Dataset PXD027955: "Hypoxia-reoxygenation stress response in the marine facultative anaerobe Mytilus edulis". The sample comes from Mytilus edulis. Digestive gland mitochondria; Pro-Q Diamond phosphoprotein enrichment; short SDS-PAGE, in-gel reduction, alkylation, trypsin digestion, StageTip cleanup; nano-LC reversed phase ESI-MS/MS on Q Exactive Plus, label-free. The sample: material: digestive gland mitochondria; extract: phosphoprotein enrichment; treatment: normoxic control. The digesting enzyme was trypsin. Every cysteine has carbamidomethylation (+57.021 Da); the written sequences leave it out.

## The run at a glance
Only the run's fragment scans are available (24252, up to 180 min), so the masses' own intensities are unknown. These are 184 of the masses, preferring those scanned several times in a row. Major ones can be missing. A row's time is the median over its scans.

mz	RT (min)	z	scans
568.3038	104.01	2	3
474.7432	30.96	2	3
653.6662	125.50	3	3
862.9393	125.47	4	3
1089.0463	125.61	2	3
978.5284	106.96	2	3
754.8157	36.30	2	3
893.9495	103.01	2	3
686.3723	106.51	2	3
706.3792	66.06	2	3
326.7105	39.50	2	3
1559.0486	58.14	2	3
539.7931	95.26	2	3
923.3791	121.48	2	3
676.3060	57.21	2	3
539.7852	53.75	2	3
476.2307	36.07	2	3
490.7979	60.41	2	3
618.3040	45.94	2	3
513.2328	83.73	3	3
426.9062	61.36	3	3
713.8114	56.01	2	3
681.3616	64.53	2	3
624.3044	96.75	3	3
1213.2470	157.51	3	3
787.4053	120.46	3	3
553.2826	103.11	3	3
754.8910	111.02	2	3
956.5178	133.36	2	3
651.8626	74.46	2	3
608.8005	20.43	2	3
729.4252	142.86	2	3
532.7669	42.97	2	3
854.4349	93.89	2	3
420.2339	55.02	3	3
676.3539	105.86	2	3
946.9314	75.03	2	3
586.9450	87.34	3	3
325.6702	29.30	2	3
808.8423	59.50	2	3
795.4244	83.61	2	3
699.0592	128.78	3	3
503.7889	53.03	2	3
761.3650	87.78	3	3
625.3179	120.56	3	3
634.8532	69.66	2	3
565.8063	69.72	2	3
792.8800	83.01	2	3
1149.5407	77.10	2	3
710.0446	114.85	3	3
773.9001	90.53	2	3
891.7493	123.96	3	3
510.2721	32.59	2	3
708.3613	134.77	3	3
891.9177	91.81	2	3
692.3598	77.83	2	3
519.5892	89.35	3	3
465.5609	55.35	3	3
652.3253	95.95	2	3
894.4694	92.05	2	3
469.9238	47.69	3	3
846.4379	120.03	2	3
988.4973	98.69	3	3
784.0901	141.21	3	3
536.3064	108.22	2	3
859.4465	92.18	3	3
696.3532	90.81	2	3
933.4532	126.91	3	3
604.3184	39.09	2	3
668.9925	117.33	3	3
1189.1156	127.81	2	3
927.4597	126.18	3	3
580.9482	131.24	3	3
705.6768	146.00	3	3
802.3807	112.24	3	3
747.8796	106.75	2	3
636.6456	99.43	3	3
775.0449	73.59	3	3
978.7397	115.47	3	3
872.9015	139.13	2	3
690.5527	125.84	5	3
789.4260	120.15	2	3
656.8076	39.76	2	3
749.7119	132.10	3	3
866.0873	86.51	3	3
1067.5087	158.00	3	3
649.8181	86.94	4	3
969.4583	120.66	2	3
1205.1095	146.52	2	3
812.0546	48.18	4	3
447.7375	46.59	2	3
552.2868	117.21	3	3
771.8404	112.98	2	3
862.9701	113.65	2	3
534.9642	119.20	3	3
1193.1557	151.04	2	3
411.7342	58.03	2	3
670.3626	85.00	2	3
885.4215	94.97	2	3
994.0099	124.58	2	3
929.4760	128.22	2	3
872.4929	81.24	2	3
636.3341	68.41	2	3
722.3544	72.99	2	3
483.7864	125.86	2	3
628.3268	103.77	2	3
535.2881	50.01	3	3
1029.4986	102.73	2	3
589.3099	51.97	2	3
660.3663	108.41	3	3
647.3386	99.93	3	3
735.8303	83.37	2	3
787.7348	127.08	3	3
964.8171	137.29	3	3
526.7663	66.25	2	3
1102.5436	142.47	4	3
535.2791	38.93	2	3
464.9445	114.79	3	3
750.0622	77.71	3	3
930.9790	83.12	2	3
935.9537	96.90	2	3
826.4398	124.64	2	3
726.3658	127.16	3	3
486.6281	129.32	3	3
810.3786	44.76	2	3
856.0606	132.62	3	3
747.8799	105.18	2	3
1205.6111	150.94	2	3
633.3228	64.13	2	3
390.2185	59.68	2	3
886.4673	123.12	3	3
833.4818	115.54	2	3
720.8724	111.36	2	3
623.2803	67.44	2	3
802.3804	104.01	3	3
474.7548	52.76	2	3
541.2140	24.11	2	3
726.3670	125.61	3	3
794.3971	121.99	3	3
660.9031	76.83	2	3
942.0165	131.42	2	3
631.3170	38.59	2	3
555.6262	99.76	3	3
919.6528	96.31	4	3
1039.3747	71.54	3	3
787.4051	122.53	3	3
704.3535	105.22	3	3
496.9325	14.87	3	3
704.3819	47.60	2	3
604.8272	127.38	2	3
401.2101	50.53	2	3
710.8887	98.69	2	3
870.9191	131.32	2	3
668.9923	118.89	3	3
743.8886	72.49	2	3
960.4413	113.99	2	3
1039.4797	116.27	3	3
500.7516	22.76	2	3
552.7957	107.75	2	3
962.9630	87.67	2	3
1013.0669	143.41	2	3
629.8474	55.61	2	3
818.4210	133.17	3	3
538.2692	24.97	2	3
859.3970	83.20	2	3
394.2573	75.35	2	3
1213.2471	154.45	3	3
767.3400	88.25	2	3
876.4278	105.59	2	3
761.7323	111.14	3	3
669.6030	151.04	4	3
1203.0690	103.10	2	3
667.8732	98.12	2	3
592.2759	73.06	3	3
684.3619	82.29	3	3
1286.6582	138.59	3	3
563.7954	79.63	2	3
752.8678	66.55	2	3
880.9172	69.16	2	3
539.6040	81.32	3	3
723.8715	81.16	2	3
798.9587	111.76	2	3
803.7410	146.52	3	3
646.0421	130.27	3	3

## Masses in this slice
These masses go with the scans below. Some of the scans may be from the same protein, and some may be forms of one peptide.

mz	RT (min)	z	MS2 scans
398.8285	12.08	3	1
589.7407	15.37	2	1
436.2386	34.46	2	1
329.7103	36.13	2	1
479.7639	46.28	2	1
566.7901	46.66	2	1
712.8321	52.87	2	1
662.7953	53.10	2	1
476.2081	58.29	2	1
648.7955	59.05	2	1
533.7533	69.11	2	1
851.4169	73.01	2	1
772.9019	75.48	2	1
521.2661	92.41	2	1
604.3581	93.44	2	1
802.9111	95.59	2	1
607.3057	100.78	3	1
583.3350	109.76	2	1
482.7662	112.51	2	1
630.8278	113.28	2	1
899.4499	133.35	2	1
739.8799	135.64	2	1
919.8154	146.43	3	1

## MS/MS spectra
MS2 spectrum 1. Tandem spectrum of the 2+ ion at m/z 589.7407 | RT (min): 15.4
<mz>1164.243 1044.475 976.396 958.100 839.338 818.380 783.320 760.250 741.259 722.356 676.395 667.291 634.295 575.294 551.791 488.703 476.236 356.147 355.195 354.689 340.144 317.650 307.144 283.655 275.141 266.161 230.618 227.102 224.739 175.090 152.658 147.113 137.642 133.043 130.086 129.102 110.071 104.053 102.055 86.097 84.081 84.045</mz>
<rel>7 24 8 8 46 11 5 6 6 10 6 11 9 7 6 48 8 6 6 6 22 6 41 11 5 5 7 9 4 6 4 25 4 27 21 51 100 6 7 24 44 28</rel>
What each peak is: [(84.08, "immonium K-NH3"), (86.10, "immonium L/I"), (104.05, "immonium M"), (110.07, "immonium H"), (129.10, "y1-H2O"), (130.09, "y1-NH3"), (133.04, "immonium C(cam)"), (147.11, "y1"), (175.09, "a2"), (307.14, "y2"), (340.14, "b3"), (488.70, "y8^2+"), (667.29, "y5"), (839.34, "y7"), (976.40, "y8")]
Best hit: MAHGDCSLCK
Confidence in the match: 99%

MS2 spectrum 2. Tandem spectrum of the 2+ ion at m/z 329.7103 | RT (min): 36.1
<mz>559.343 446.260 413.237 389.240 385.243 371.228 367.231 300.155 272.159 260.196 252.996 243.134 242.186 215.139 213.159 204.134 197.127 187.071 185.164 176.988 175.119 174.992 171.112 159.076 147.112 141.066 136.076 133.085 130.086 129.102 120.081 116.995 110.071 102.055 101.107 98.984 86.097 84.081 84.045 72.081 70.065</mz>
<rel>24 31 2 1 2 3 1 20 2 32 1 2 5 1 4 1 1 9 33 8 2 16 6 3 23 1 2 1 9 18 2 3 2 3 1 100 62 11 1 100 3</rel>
What each peak is: -
Best hit: no confident match

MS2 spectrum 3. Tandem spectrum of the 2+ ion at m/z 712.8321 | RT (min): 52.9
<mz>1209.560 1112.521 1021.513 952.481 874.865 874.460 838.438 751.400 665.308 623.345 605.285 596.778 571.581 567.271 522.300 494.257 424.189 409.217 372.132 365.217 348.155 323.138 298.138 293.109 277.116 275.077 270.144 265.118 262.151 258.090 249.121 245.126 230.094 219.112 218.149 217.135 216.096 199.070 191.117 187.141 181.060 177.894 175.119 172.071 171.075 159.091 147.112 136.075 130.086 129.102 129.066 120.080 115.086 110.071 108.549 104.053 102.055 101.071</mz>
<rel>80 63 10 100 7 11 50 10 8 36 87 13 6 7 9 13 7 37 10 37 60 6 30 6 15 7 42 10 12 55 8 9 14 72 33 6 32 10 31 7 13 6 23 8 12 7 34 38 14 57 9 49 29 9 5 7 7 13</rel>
What each peak is: [(101.07, "immonium Q"), (120.08, "immonium F"), (175.12, "y1"), (199.07, "b2-NH3"), (216.10, "b2"), (230.09, "PC-CO internal"), (245.13, "y2-NH3"), (258.09, "PC internal"), (262.15, "y2"), (275.08, "CN internal"), (372.13, "NPC internal"), (409.22, "y3"), (522.30, "y4"), (596.78, "y10-NH3^2+"), (605.29, "y10^2+"), (623.35, "y5"), (751.40, "y6"), (838.44, "y7"), (952.48, "y8"), (1112.52, "y9"), (1209.56, "y10")]
Best hit: TNPCNSQTIFSR
Confidence in the match: 99%

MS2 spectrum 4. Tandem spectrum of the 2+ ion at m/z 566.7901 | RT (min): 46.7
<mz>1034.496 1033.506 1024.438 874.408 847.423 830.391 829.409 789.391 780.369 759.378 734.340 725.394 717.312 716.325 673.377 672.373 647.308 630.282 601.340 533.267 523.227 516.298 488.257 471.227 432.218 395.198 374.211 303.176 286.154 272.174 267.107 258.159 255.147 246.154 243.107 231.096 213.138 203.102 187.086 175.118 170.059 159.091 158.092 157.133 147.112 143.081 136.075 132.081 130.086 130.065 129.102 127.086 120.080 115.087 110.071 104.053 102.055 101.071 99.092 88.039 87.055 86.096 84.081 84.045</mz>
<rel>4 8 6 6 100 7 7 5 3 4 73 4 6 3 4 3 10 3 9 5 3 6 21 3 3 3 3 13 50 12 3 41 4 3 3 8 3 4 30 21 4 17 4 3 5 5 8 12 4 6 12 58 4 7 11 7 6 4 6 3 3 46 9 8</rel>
What each peak is: [(84.05, "immonium E-H2O"), (86.10, "immonium L/I"), (87.06, "immonium N"), (101.07, "immonium Q"), (102.06, "immonium E"), (158.09, "y1-NH3"), (159.09, "immonium W"), (175.12, "y1"), (203.10, "TE-CO internal"), (231.10, "TE internal"), (258.16, "a2"), (286.15, "b2"), (303.18, "y2"), (432.22, "y3"), (533.27, "y4"), (630.28, "y5-NH3"), (647.31, "y5"), (716.33, "y6-H2O"), (717.31, "y6-NH3"), (734.34, "y6"), (829.41, "y7-H2O"), (847.42, "y7"), (1033.51, "y8")]
Best hit: VWISNTEQR
Confidence in the match: 99%

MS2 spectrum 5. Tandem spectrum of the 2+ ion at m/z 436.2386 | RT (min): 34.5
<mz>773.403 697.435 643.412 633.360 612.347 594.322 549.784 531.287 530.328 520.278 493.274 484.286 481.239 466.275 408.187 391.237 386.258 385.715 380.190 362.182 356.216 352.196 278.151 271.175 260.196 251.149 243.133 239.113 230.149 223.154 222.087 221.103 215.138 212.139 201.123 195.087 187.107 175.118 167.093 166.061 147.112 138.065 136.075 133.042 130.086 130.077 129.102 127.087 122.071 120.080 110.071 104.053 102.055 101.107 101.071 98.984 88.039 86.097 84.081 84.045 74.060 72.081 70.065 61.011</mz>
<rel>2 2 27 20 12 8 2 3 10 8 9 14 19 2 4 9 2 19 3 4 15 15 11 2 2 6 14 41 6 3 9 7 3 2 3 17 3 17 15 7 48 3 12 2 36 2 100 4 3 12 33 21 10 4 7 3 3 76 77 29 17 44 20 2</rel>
What each peak is: [(74.06, "a1"), (84.05, "immonium E-H2O"), (84.08, "immonium K-NH3"), (86.10, "immonium L/I"), (101.11, "immonium K"), (102.06, "immonium E"), (104.05, "immonium M"), (110.07, "immonium H"), (129.10, "y1-H2O"), (130.09, "y1-NH3"), (147.11, "y1"), (215.14, "LE-CO internal"), (221.10, "b2-H2O"), (223.15, "HL-CO internal"), (239.11, "b2"), (243.13, "LE internal"), (251.15, "HL internal"), (278.15, "y2"), (352.20, "b3"), (356.22, "LEL internal"), (362.18, "HLE-H2O internal"), (380.19, "HLE internal"), (385.72, "y6^2+"), (391.24, "y3"), (481.24, "b4"), (493.27, "HLEL internal"), (520.28, "y4"), (594.32, "b5"), (633.36, "y5")]
Best hit: THLELMK
Confidence in the match: 99%

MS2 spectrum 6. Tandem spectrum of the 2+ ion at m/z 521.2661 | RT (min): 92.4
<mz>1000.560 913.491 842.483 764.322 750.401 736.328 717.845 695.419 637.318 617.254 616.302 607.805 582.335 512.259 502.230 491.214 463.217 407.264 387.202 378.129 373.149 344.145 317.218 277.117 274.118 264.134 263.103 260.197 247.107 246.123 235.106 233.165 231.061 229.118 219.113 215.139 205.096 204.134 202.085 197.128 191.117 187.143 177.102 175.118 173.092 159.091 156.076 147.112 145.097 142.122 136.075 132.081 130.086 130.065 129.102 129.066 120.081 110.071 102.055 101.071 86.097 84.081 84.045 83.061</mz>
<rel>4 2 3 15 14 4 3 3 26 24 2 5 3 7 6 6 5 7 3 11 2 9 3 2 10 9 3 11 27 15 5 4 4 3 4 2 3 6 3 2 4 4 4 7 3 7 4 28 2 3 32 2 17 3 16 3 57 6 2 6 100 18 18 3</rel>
What each peak is: [(84.05, "immonium Q-NH3"), (84.08, "immonium K-NH3"), (86.10, "immonium L/I"), (101.07, "a1"), (120.08, "immonium F"), (129.10, "y1-H2O"), (130.09, "y1-NH3"), (136.08, "immonium Y"), (147.11, "y1"), (229.12, "ID internal"), (231.06, "DD internal"), (235.11, "DF-CO internal"), (260.20, "y2"), (263.10, "DF internal"), (264.13, "a2"), (274.12, "b2-H2O"), (344.15, "IDD internal"), (378.13, "DDF internal"), (387.20, "b3-H2O"), (407.26, "y3"), (491.21, "IDDF internal"), (502.23, "b4-H2O"), (512.26, "prec-H2O^2+"), (617.25, "b5-H2O"), (637.32, "y5"), (750.40, "y6"), (764.32, "b6-H2O")]
Best hit: QYIDDFIK
Confidence in the match: 99%

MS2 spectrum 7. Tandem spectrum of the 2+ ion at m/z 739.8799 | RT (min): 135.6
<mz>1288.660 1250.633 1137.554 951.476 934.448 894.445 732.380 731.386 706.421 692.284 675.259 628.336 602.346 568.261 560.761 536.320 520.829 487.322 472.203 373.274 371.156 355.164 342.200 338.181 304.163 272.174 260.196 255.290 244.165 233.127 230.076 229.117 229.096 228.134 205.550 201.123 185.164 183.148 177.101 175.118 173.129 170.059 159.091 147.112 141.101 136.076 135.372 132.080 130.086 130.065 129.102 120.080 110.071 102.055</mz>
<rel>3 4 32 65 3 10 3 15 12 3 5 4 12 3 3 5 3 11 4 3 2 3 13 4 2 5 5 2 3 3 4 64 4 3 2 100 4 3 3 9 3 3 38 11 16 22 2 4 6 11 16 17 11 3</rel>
What each peak is: [(102.06, "immonium E"), (129.10, "y1-H2O"), (130.09, "y1-NH3"), (136.08, "immonium Y"), (147.11, "y1"), (159.09, "immonium W"), (201.12, "a2"), (228.13, "NL internal"), (229.12, "b2"), (230.08, "DN internal"), (260.20, "y2"), (342.20, "b3"), (373.27, "y3"), (472.20, "EDNL internal"), (487.32, "y4"), (560.76, "y9-NH3^2+"), (602.35, "y5"), (731.39, "y6"), (894.45, "y7"), (934.45, "y8-NH3"), (951.48, "y8"), (1137.55, "y9"), (1250.63, "y10")]
Best hit: DILWGYEDNLLK
Confidence in the match: 99%

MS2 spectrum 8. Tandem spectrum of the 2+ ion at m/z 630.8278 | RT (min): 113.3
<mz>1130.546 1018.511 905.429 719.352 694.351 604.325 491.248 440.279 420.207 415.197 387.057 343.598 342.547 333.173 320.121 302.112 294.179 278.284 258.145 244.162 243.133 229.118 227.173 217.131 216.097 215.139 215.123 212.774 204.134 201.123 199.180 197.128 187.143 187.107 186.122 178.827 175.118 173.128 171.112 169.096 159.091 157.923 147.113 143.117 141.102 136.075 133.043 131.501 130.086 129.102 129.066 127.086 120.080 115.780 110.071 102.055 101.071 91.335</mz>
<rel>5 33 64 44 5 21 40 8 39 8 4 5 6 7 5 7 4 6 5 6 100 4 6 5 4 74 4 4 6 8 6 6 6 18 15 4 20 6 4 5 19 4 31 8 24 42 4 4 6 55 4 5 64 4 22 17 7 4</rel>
What each peak is: [(102.06, "immonium E"), (129.10, "y1-H2O"), (130.09, "y1-NH3"), (147.11, "y1"), (159.09, "immonium W"), (201.12, "DI-CO internal"), (215.14, "a2"), (216.10, "ASG internal"), (229.12, "DI internal"), (243.13, "b2"), (258.15, "y2-H2O"), (302.11, "WD internal"), (333.17, "y3"), (415.20, "IWD internal"), (420.21, "y4"), (491.25, "y5"), (604.33, "y6"), (719.35, "y7"), (905.43, "y8"), (1018.51, "y9")]
Best hit: LEIWDIASGEK
Confidence in the match: 99%

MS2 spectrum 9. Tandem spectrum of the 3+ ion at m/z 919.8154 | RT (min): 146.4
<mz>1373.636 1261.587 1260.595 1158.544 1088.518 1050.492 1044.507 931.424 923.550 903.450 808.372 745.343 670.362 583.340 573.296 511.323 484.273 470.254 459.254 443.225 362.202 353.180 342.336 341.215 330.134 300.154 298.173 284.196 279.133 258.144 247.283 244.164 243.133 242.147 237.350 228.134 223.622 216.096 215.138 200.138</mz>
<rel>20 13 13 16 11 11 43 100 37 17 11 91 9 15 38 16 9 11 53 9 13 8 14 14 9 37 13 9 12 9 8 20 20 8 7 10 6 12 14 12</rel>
What each peak is: [(200.14, "LN-CO internal"), (215.14, "a2"), (216.10, "TN internal"), (228.13, "LN internal"), (242.15, "GIA internal"), (243.13, "b2"), (258.14, "y2-NH3"), (284.20, "IAV internal"), (298.17, "IPS internal"), (300.15, "b3"), (341.22, "LNI internal"), (362.20, "y3"), (459.25, "y4"), (484.27, "b5"), (573.30, "y5"), (583.34, "b6"), (745.34, "y7"), (923.55, "b9"), (931.42, "y8"), (1044.51, "y9"), (1158.54, "y10"), (1373.64, "y13")]
Best hit: LEGIAVLNIPSIYGGTNLWGDNPSQK via the M+1 peak
Confidence in the match: 99%

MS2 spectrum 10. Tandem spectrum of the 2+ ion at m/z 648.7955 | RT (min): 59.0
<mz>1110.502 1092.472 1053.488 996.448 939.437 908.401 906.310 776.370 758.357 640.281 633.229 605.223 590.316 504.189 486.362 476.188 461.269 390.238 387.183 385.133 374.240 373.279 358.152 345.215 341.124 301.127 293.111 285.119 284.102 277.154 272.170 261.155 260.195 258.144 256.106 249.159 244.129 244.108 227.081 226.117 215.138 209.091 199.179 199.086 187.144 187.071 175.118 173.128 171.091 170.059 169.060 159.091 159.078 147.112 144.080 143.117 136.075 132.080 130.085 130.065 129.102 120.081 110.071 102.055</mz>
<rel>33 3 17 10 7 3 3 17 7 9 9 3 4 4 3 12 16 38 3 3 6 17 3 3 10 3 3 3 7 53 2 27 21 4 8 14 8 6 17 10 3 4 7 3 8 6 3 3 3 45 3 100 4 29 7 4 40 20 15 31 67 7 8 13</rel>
What each peak is: [(102.06, "immonium E"), (129.10, "y1-H2O"), (130.09, "y1-NH3"), (136.08, "immonium Y"), (147.11, "y1"), (159.09, "immonium W"), (169.06, "EG-H2O internal"), (187.07, "EG internal"), (244.11, "b2"), (244.13, "y2-NH3"), (261.16, "y2"), (293.11, "YE internal"), (301.13, "b3"), (358.15, "b4"), (374.24, "y3"), (387.18, "GESL internal"), (461.27, "y4"), (590.32, "y5"), (640.28, "prec-NH3^2+"), (758.36, "y7-H2O"), (776.37, "y7"), (939.44, "y8"), (996.45, "y9"), (1053.49, "y10"), (1110.50, "y11")]
Best hit: WGGGYEGESLNK
Confidence in the match: 99%

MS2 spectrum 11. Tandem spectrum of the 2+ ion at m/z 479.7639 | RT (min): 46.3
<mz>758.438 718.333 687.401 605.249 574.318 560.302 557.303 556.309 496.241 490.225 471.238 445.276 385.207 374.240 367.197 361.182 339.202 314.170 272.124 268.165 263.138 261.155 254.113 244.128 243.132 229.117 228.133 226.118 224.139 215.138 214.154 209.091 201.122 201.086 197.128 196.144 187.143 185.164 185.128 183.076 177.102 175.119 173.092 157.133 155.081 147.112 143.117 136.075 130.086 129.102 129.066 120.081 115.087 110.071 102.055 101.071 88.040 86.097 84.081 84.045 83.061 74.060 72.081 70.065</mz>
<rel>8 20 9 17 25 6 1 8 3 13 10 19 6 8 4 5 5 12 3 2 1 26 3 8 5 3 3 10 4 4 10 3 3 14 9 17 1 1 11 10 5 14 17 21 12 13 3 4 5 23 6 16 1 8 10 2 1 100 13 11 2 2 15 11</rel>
What each peak is: [(84.05, "immonium E-H2O"), (84.08, "immonium K-NH3"), (86.10, "immonium L/I"), (102.06, "a1"), (129.10, "y1-H2O"), (130.09, "y1-NH3"), (147.11, "y1"), (157.13, "AL-CO internal"), (173.09, "a2"), (183.08, "b2-H2O"), (185.13, "AL internal"), (201.09, "b2"), (215.14, "LE-CO internal"), (228.13, "IN internal"), (243.13, "LE internal"), (244.13, "a3"), (254.11, "b3-H2O"), (261.16, "y2"), (272.12, "b3"), (314.17, "ALE internal"), (367.20, "b4-H2O"), (374.24, "y3"), (385.21, "b4"), (445.28, "y4"), (496.24, "b5-H2O"), (556.31, "y5-H2O"), (574.32, "y5"), (687.40, "y6"), (758.44, "y7")]
Best hit: EAALEAINK
Confidence in the match: 99%

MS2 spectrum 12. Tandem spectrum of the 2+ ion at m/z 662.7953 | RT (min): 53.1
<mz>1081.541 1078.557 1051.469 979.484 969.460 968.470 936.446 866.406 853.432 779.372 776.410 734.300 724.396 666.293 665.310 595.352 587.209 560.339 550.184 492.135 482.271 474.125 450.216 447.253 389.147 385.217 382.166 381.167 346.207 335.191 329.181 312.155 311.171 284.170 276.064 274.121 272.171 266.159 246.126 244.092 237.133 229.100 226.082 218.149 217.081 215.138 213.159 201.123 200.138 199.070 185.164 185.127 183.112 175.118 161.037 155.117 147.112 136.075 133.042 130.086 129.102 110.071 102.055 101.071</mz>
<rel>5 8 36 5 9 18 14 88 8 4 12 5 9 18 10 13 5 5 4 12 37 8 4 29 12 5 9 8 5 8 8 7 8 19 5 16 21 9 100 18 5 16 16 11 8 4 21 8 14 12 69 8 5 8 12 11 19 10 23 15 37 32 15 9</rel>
What each peak is: [(101.07, "immonium Q"), (129.10, "y1-H2O"), (130.09, "y1-NH3"), (133.04, "a1"), (147.11, "y1"), (200.14, "y2-H2O"), (201.12, "y2-NH3"), (218.15, "y2"), (246.13, "a2"), (274.12, "b2"), (329.18, "y3-NH3"), (346.21, "y3"), (389.15, "b3"), (447.25, "y4"), (492.14, "DCDT internal"), (560.34, "y5"), (776.41, "y7"), (936.45, "y8"), (1051.47, "y9")]
Best hit: CLDCDTITQAK
Confidence in the match: 99%

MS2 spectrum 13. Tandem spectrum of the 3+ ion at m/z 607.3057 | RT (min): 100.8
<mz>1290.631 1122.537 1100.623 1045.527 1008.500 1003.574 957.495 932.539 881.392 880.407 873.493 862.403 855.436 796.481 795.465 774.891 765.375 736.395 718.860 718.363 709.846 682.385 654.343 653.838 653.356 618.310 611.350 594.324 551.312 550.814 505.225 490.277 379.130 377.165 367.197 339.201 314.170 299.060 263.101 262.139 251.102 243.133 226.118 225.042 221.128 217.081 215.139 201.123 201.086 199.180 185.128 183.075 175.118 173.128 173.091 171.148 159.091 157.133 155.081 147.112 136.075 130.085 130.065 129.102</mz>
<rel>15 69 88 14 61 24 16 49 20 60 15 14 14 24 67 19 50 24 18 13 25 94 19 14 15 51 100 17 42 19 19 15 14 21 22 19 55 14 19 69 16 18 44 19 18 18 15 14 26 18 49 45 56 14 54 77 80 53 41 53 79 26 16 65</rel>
Compared with scan 11, this peptide measures about 861.38 Da heavier. Shared peaks include that scan's b2 and y1. Shifted by that mass: that scan's y2 to 1122.54 (y9 here).
What each peak is: [(129.10, "y1-H2O"), (130.09, "y1-NH3"), (147.11, "y1"), (173.09, "a2"), (183.08, "b2-H2O"), (201.09, "b2"), (262.14, "y2"), (314.17, "ALE internal"), (367.20, "b4-H2O"), (377.17, "y3"), (505.23, "y4"), (618.31, "y5"), (653.84, "y11^2+"), (654.34, "y11^2+ isotope"), (709.85, "y12-NH3^2+"), (718.36, "y12^2+"), (718.86, "y12^2+ isotope"), (765.38, "y6"), (774.89, "y13^2+"), (862.40, "y7-H2O"), (880.41, "y7"), (1008.50, "y8"), (1122.54, "y9")]
Best hit: EAALEAINKDFLQDDK
Confidence in the match: 99%

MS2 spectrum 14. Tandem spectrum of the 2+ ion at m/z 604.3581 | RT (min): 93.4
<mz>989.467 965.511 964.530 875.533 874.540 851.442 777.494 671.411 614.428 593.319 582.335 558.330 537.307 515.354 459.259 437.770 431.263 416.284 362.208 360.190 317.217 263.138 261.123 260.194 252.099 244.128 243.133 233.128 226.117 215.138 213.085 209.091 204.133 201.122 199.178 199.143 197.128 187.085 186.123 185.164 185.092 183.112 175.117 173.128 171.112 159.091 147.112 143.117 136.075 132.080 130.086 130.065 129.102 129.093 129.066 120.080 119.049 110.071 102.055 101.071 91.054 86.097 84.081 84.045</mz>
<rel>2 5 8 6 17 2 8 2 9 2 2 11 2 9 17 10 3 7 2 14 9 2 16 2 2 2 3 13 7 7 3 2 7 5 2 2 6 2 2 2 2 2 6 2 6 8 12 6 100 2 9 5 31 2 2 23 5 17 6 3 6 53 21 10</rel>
What each peak is: [(84.08, "immonium K-NH3"), (86.10, "immonium L/I"), (129.10, "y1-H2O"), (130.09, "y1-NH3"), (136.08, "immonium Y"), (143.12, "a2"), (147.11, "y1"), (171.11, "b2"), (186.12, "y2-H2O"), (199.14, "VV internal"), (204.13, "y2"), (233.13, "YP-CO internal"), (261.12, "YP internal"), (263.14, "YV internal"), (317.22, "y3"), (360.19, "PYV internal"), (362.21, "YVV internal"), (416.28, "y4"), (437.77, "y8^2+"), (459.26, "PYVV internal"), (515.35, "y5"), (558.33, "PYVVV internal"), (614.43, "y6"), (671.41, "PYVVVI internal"), (874.54, "y8")]
Best hit: LGYPYVVVIGK
Confidence in the match: 99%

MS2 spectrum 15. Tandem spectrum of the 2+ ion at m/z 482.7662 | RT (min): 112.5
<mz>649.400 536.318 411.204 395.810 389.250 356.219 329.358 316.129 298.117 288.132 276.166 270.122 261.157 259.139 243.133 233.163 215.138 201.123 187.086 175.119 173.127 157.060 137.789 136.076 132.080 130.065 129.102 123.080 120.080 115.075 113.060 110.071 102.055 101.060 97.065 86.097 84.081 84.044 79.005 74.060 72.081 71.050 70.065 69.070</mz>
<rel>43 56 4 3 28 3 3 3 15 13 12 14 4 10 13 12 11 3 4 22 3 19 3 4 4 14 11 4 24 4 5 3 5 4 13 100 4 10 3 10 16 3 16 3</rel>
What each peak is: [(74.06, "immonium T"), (84.04, "immonium E-H2O"), (86.10, "immonium L/I"), (102.06, "a1"), (120.08, "immonium F"), (175.12, "y1"), (215.14, "LT internal"), (233.16, "LF-CO internal"), (259.14, "y2-NH3"), (261.16, "LF internal"), (276.17, "y2"), (288.13, "a2"), (298.12, "b2-H2O"), (316.13, "b2"), (389.25, "y3"), (411.20, "b3-H2O"), (536.32, "y4"), (649.40, "y5")]
Best hit: EWLFLTR
Confidence in the match: 99%

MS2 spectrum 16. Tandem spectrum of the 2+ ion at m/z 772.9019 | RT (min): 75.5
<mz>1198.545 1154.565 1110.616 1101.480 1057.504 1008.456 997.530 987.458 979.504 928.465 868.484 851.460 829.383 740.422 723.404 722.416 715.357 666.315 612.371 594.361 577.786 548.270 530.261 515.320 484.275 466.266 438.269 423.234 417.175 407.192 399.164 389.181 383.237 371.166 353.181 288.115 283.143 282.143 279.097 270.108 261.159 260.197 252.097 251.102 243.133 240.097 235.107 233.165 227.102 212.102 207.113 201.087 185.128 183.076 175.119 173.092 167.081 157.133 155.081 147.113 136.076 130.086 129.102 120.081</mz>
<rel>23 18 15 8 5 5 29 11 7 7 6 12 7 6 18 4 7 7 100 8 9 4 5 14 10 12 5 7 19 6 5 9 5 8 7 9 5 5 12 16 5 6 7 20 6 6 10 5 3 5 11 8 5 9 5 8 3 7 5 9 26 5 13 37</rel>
What each peak is: [(120.08, "immonium F"), (129.10, "y1-H2O"), (130.09, "y1-NH3"), (147.11, "y1"), (157.13, "AL-CO internal"), (173.09, "a2"), (183.08, "b2-H2O"), (185.13, "AL internal"), (201.09, "b2"), (207.11, "SF-CO internal"), (233.17, "FI-CO internal"), (235.11, "SF internal"), (243.13, "IE internal"), (260.20, "y2"), (261.16, "FI internal"), (270.11, "b3-H2O"), (282.14, "PPS internal"), (288.12, "b3"), (353.18, "PPSA internal"), (417.18, "b4-H2O"), (466.27, "PPSAL internal"), (515.32, "y5"), (530.26, "b5-H2O"), (548.27, "b5"), (594.36, "y6-H2O"), (612.37, "y6"), (722.42, "y7-H2O"), (723.40, "y7-NH3"), (740.42, "y7"), (851.46, "y8-NH3"), (868.48, "y8"), (997.53, "y9"), (1110.62, "y10")]
Best hit: EASFIEQQPPSALK
Confidence in the match: 99%

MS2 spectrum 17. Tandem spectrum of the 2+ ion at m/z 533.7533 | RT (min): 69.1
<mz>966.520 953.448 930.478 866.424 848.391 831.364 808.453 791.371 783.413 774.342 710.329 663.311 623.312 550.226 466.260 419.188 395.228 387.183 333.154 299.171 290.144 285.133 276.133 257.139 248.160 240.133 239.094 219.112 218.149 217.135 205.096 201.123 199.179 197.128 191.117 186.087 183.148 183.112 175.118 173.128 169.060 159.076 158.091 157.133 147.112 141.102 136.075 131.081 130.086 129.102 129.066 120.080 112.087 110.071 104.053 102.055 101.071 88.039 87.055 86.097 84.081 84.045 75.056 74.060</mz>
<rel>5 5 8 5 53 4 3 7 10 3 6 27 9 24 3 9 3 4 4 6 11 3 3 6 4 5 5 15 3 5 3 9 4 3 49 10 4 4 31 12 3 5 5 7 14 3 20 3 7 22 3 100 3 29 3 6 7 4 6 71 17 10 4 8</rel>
What each peak is: [(84.05, "immonium E-H2O"), (86.10, "immonium L/I"), (88.04, "immonium D"), (101.07, "immonium Q"), (102.06, "immonium E"), (104.05, "immonium M"), (112.09, "immonium R-NH3"), (120.08, "immonium F"), (158.09, "y1-NH3"), (175.12, "y1"), (186.09, "GQ internal"), (191.12, "a2"), (205.10, "FG internal"), (219.11, "b2"), (276.13, "b3"), (290.14, "y2"), (299.17, "GQL internal"), (333.15, "FGQ internal"), (387.18, "y6-H2O^2+"), (419.19, "y3"), (550.23, "y4"), (663.31, "y5"), (774.34, "y6-NH3"), (791.37, "y6"), (831.36, "y7-NH3"), (848.39, "y7")]
Best hit: AFGQLMEDR
Confidence in the match: 99%

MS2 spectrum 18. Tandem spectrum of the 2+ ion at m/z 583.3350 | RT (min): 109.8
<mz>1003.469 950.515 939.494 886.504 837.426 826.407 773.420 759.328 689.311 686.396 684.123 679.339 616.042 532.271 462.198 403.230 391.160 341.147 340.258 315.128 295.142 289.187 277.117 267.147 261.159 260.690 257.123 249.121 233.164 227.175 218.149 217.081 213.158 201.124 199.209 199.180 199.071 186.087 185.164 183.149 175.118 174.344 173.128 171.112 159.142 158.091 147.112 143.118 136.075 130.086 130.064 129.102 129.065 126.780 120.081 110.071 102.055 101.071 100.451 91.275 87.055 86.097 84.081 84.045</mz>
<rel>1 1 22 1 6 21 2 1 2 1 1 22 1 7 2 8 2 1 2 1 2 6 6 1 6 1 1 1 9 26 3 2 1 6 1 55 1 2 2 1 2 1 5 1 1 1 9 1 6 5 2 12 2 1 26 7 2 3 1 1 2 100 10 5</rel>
What each peak is: [(84.05, "immonium E-H2O"), (84.08, "immonium K-NH3"), (86.10, "immonium L/I"), (87.06, "immonium N"), (102.06, "immonium E"), (120.08, "immonium F"), (129.10, "y1-H2O"), (130.09, "y1-NH3"), (147.11, "y1"), (158.09, "NA-CO internal"), (186.09, "NA internal"), (199.18, "a2"), (201.12, "y2-NH3"), (218.15, "y2"), (227.18, "b2"), (233.16, "LF-CO internal"), (249.12, "FE-CO internal"), (257.12, "NAA internal"), (261.16, "LF internal"), (267.15, "FF-CO internal"), (277.12, "FE internal"), (289.19, "y3"), (295.14, "FF internal"), (315.13, "ENA internal"), (340.26, "b3"), (391.16, "FEN internal"), (403.23, "y4"), (462.20, "FENA internal"), (532.27, "y5"), (679.34, "y6"), (826.41, "y7"), (939.49, "y8")]
Best hit: LILFFENAAK
Confidence in the match: 99%

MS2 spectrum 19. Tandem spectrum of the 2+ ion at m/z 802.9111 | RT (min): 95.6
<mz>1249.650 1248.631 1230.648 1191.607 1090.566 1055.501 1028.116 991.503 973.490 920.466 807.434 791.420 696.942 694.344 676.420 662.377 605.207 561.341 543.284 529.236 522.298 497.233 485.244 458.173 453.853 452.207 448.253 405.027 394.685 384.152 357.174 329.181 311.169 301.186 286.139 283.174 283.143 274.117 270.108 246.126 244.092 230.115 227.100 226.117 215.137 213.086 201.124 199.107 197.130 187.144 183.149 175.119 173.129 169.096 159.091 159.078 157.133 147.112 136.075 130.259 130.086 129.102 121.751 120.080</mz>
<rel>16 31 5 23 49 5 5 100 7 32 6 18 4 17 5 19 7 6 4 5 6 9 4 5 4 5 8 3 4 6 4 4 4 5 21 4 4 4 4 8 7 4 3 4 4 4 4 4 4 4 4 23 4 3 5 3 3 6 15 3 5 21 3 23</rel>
What each peak is: [(173.13, "TV-CO internal"), (175.12, "y1"), (187.14, "TL-CO internal"), (197.13, "TL-H2O internal"), (201.12, "TV internal"), (215.14, "TL internal"), (244.09, "GDA internal"), (286.14, "b3"), (329.18, "a4"), (357.17, "b4"), (448.25, "y4"), (497.23, "b6-H2O"), (561.34, "y5"), (662.38, "y6"), (791.42, "y7"), (920.47, "y8"), (973.49, "y9-H2O"), (991.50, "y9"), (1090.57, "y10"), (1191.61, "y11"), (1230.65, "y12-H2O"), (1248.63, "y12")]
Best hit: LGDAGTVAEETLSSVR
Confidence in the match: 99%

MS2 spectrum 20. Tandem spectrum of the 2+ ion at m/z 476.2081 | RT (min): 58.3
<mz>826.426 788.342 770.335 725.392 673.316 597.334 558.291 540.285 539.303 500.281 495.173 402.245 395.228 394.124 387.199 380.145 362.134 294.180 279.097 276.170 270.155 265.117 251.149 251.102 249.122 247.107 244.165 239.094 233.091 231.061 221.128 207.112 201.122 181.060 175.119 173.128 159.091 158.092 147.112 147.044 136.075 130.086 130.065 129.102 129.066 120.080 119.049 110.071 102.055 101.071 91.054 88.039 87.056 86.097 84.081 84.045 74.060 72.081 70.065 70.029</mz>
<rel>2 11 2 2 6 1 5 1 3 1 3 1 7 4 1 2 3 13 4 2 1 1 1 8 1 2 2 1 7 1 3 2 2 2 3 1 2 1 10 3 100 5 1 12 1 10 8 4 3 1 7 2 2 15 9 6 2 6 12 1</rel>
What each peak is: [(74.06, "immonium T"), (84.08, "immonium K-NH3"), (88.04, "immonium D"), (120.08, "immonium F"), (129.10, "y1-H2O"), (130.09, "y1-NH3"), (136.08, "immonium Y"), (147.11, "y1"), (221.13, "TF-CO internal"), (231.06, "DD internal"), (247.11, "YT-H2O internal"), (249.12, "TF internal"), (251.10, "a2"), (265.12, "YT internal"), (276.17, "y2-H2O"), (279.10, "b2"), (294.18, "y2"), (362.13, "DYT-H2O internal"), (380.15, "DYT internal"), (394.12, "b3"), (395.23, "y3"), (495.17, "DDYT internal"), (540.29, "y4-H2O"), (558.29, "y4"), (673.32, "y5"), (770.34, "y6-H2O"), (788.34, "y6")]
Best hit: YDDYTFK
Confidence in the match: 99%

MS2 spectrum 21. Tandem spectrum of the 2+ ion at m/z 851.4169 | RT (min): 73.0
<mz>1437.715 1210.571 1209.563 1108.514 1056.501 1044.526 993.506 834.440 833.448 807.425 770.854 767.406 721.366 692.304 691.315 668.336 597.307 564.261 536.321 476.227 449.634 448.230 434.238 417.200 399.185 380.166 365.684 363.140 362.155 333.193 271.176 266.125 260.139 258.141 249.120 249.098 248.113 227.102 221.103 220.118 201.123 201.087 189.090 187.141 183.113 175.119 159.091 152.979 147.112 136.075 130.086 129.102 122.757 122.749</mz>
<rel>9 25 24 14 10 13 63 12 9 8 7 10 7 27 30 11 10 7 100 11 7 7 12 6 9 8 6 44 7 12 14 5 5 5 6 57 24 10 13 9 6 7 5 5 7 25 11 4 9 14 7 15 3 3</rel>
What each peak is: [(129.10, "y1-H2O"), (130.09, "y1-NH3"), (136.08, "immonium Y"), (147.11, "y1"), (159.09, "immonium W"), (227.10, "PE internal"), (248.11, "b2-H2O"), (249.10, "b2-NH3"), (266.13, "b2"), (333.19, "y2"), (362.16, "b3-H2O"), (363.14, "b3-NH3"), (380.17, "b3"), (434.24, "y3"), (476.23, "b4-NH3"), (597.31, "y4"), (668.34, "y5"), (691.32, "b6-H2O"), (692.30, "b6-NH3"), (767.41, "y6"), (993.51, "y8"), (1108.51, "y9"), (1209.56, "y10"), (1210.57, "y10 isotope")]
Best hit: QHNITDPEVAYTWK
Confidence in the match: 99%

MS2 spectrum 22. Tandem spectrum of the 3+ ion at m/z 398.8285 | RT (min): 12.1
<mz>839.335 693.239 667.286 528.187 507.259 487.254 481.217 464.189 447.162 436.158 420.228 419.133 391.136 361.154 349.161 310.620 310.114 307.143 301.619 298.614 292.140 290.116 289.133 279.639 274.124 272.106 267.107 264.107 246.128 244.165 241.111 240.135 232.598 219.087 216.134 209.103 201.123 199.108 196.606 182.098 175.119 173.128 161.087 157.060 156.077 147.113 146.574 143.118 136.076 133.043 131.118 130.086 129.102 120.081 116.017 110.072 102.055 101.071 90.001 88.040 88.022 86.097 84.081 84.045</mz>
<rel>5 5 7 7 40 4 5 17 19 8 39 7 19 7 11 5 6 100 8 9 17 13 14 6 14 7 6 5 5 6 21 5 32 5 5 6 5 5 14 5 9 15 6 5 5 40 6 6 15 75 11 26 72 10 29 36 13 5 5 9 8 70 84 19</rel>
Against scan 1, this peptide measures about 16.00 Da heavier. Recurring here: scan 1's y1, y2, y5 and y7.
What each peak is: [(84.08, "immonium K-NH3"), (86.10, "immonium L/I"), (88.04, "immonium D"), (110.07, "immonium H"), (129.10, "y1-H2O"), (130.09, "y1-NH3"), (133.04, "immonium C(cam)"), (147.11, "y1"), (289.13, "y2-H2O"), (290.12, "y2-NH3"), (292.14, "b3-CH4SO"), (307.14, "y2"), (310.11, "HGD internal"), (349.16, "b4-CH4SO"), (361.15, "CSL internal"), (420.23, "y3"), (464.19, "b5-CH4SO"), (507.26, "y4"), (528.19, "b5"), (667.29, "y5"), (839.34, "y7")]
Best hit: M[+15.9949]AHGDCSLCK
Confidence in the match: 99%

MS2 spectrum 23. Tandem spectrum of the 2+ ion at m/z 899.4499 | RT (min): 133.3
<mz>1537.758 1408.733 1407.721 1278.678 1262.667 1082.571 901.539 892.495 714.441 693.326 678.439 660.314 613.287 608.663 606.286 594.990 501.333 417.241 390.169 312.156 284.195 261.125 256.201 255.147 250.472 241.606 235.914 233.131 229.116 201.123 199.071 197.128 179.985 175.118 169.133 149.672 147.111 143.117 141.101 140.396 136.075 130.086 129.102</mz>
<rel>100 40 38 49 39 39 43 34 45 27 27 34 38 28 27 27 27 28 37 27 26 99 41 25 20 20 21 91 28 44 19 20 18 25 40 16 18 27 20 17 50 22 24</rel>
What each peak is: -
Best hit: no reliable match

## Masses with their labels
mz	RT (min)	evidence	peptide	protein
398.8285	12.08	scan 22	M[+15.9949]AHGDCSLCK	PLXNA (A0A8S3TIR9)
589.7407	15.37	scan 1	MAHGDCSLCK	PLXNA (A0A8S3TIR9)
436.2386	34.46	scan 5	THLELMK	AIF1 (A0A8S3SW58)
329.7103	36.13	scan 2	no label	-
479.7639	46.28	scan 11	EAALEAINK	AIF1 (A0A8S3SW58)
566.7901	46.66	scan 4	VWISNTEQR	Uncharacterized protein (A0A8S3UWB9)
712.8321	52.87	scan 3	TNPCNSQTIFSR	PLXNA (A0A8S3TIR9)
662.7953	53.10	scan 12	CLDCDTITQAK	PLXNA (A0A8S3TIR9)
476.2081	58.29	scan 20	YDDYTFK	PLXNA (A0A8S3TIR9)
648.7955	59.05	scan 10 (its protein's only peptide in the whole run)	WGGGYEGESLNK	Diacylglycerol kinase (A0A8S3TDQ1) (rests on one peptide)
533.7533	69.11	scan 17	AFGQLMEDR	AIF1 (A0A8S3SW58)
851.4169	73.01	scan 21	QHNITDPEVAYTWK	PLXNA (A0A8S3TIR9)
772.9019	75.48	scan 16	EASFIEQQPPSALK	PLXNA (A0A8S3TIR9)
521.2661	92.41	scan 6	QYIDDFIK	PLXNA (A0A8S3TIR9)
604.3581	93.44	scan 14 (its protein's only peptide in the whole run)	LGYPYVVVIGK	PARS (A0A8S3SLD4) (rests on one peptide)
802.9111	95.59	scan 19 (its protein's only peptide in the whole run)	LGDAGTVAEETLSSVR	Uncharacterized protein (A0A8S3RGM5) (rests on one peptide)
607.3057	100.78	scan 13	EAALEAINKDFLQDDK	AIF1 (A0A8S3SW58)
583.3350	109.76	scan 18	LILFFENAAK	AIF1 (A0A8S3SW58)
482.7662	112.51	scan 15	EWLFLTR	Uncharacterized protein (A0A8S3VEZ7)
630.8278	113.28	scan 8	LEIWDIASGEK	Uncharacterized protein (A0A8S3UWB9)
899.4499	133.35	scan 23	no label	-
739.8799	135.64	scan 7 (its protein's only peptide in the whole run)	DILWGYEDNLLK	SCARB2 (A0A8S3RDH0) (rests on one peptide)
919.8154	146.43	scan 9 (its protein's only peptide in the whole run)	LEGIAVLNIPSIYGGTNLWGDNPSQK via the M+1 peak	Diacylglycerol kinase (A0A8S3TDQ1) (rests on one peptide)

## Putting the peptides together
- Scans 1, 3, 6, 12, 16, 20, 21 and 22: 7 peptides of PLXNA (MEDL_46096, A0A8S3TIR9). These scans cover residues 199-212, 673-684, 824-833, 1295-1301, 1435-1445, 1559-1566 and 1592-1605 of its 1743 residues.
- Scans 4 and 8: 2 peptides of Uncharacterized protein (MEDL_57532, A0A8S3UWB9). These scans cover residues 352-362 and 535-543 of its 607 residues.
- Scans 5, 11, 13, 17 and 18: 5 peptides of AIF1 (MEDL_35695, A0A8S3SW58). These scans cover residues 17-41, 87-93 and 125-134 of its 152 residues.
- Scans 9 and 10: 2 peptides of Diacylglycerol kinase (MEDL_44632, A0A8S3TDQ1). These scans cover residues 441-452 and 582-607 of its 791 residues.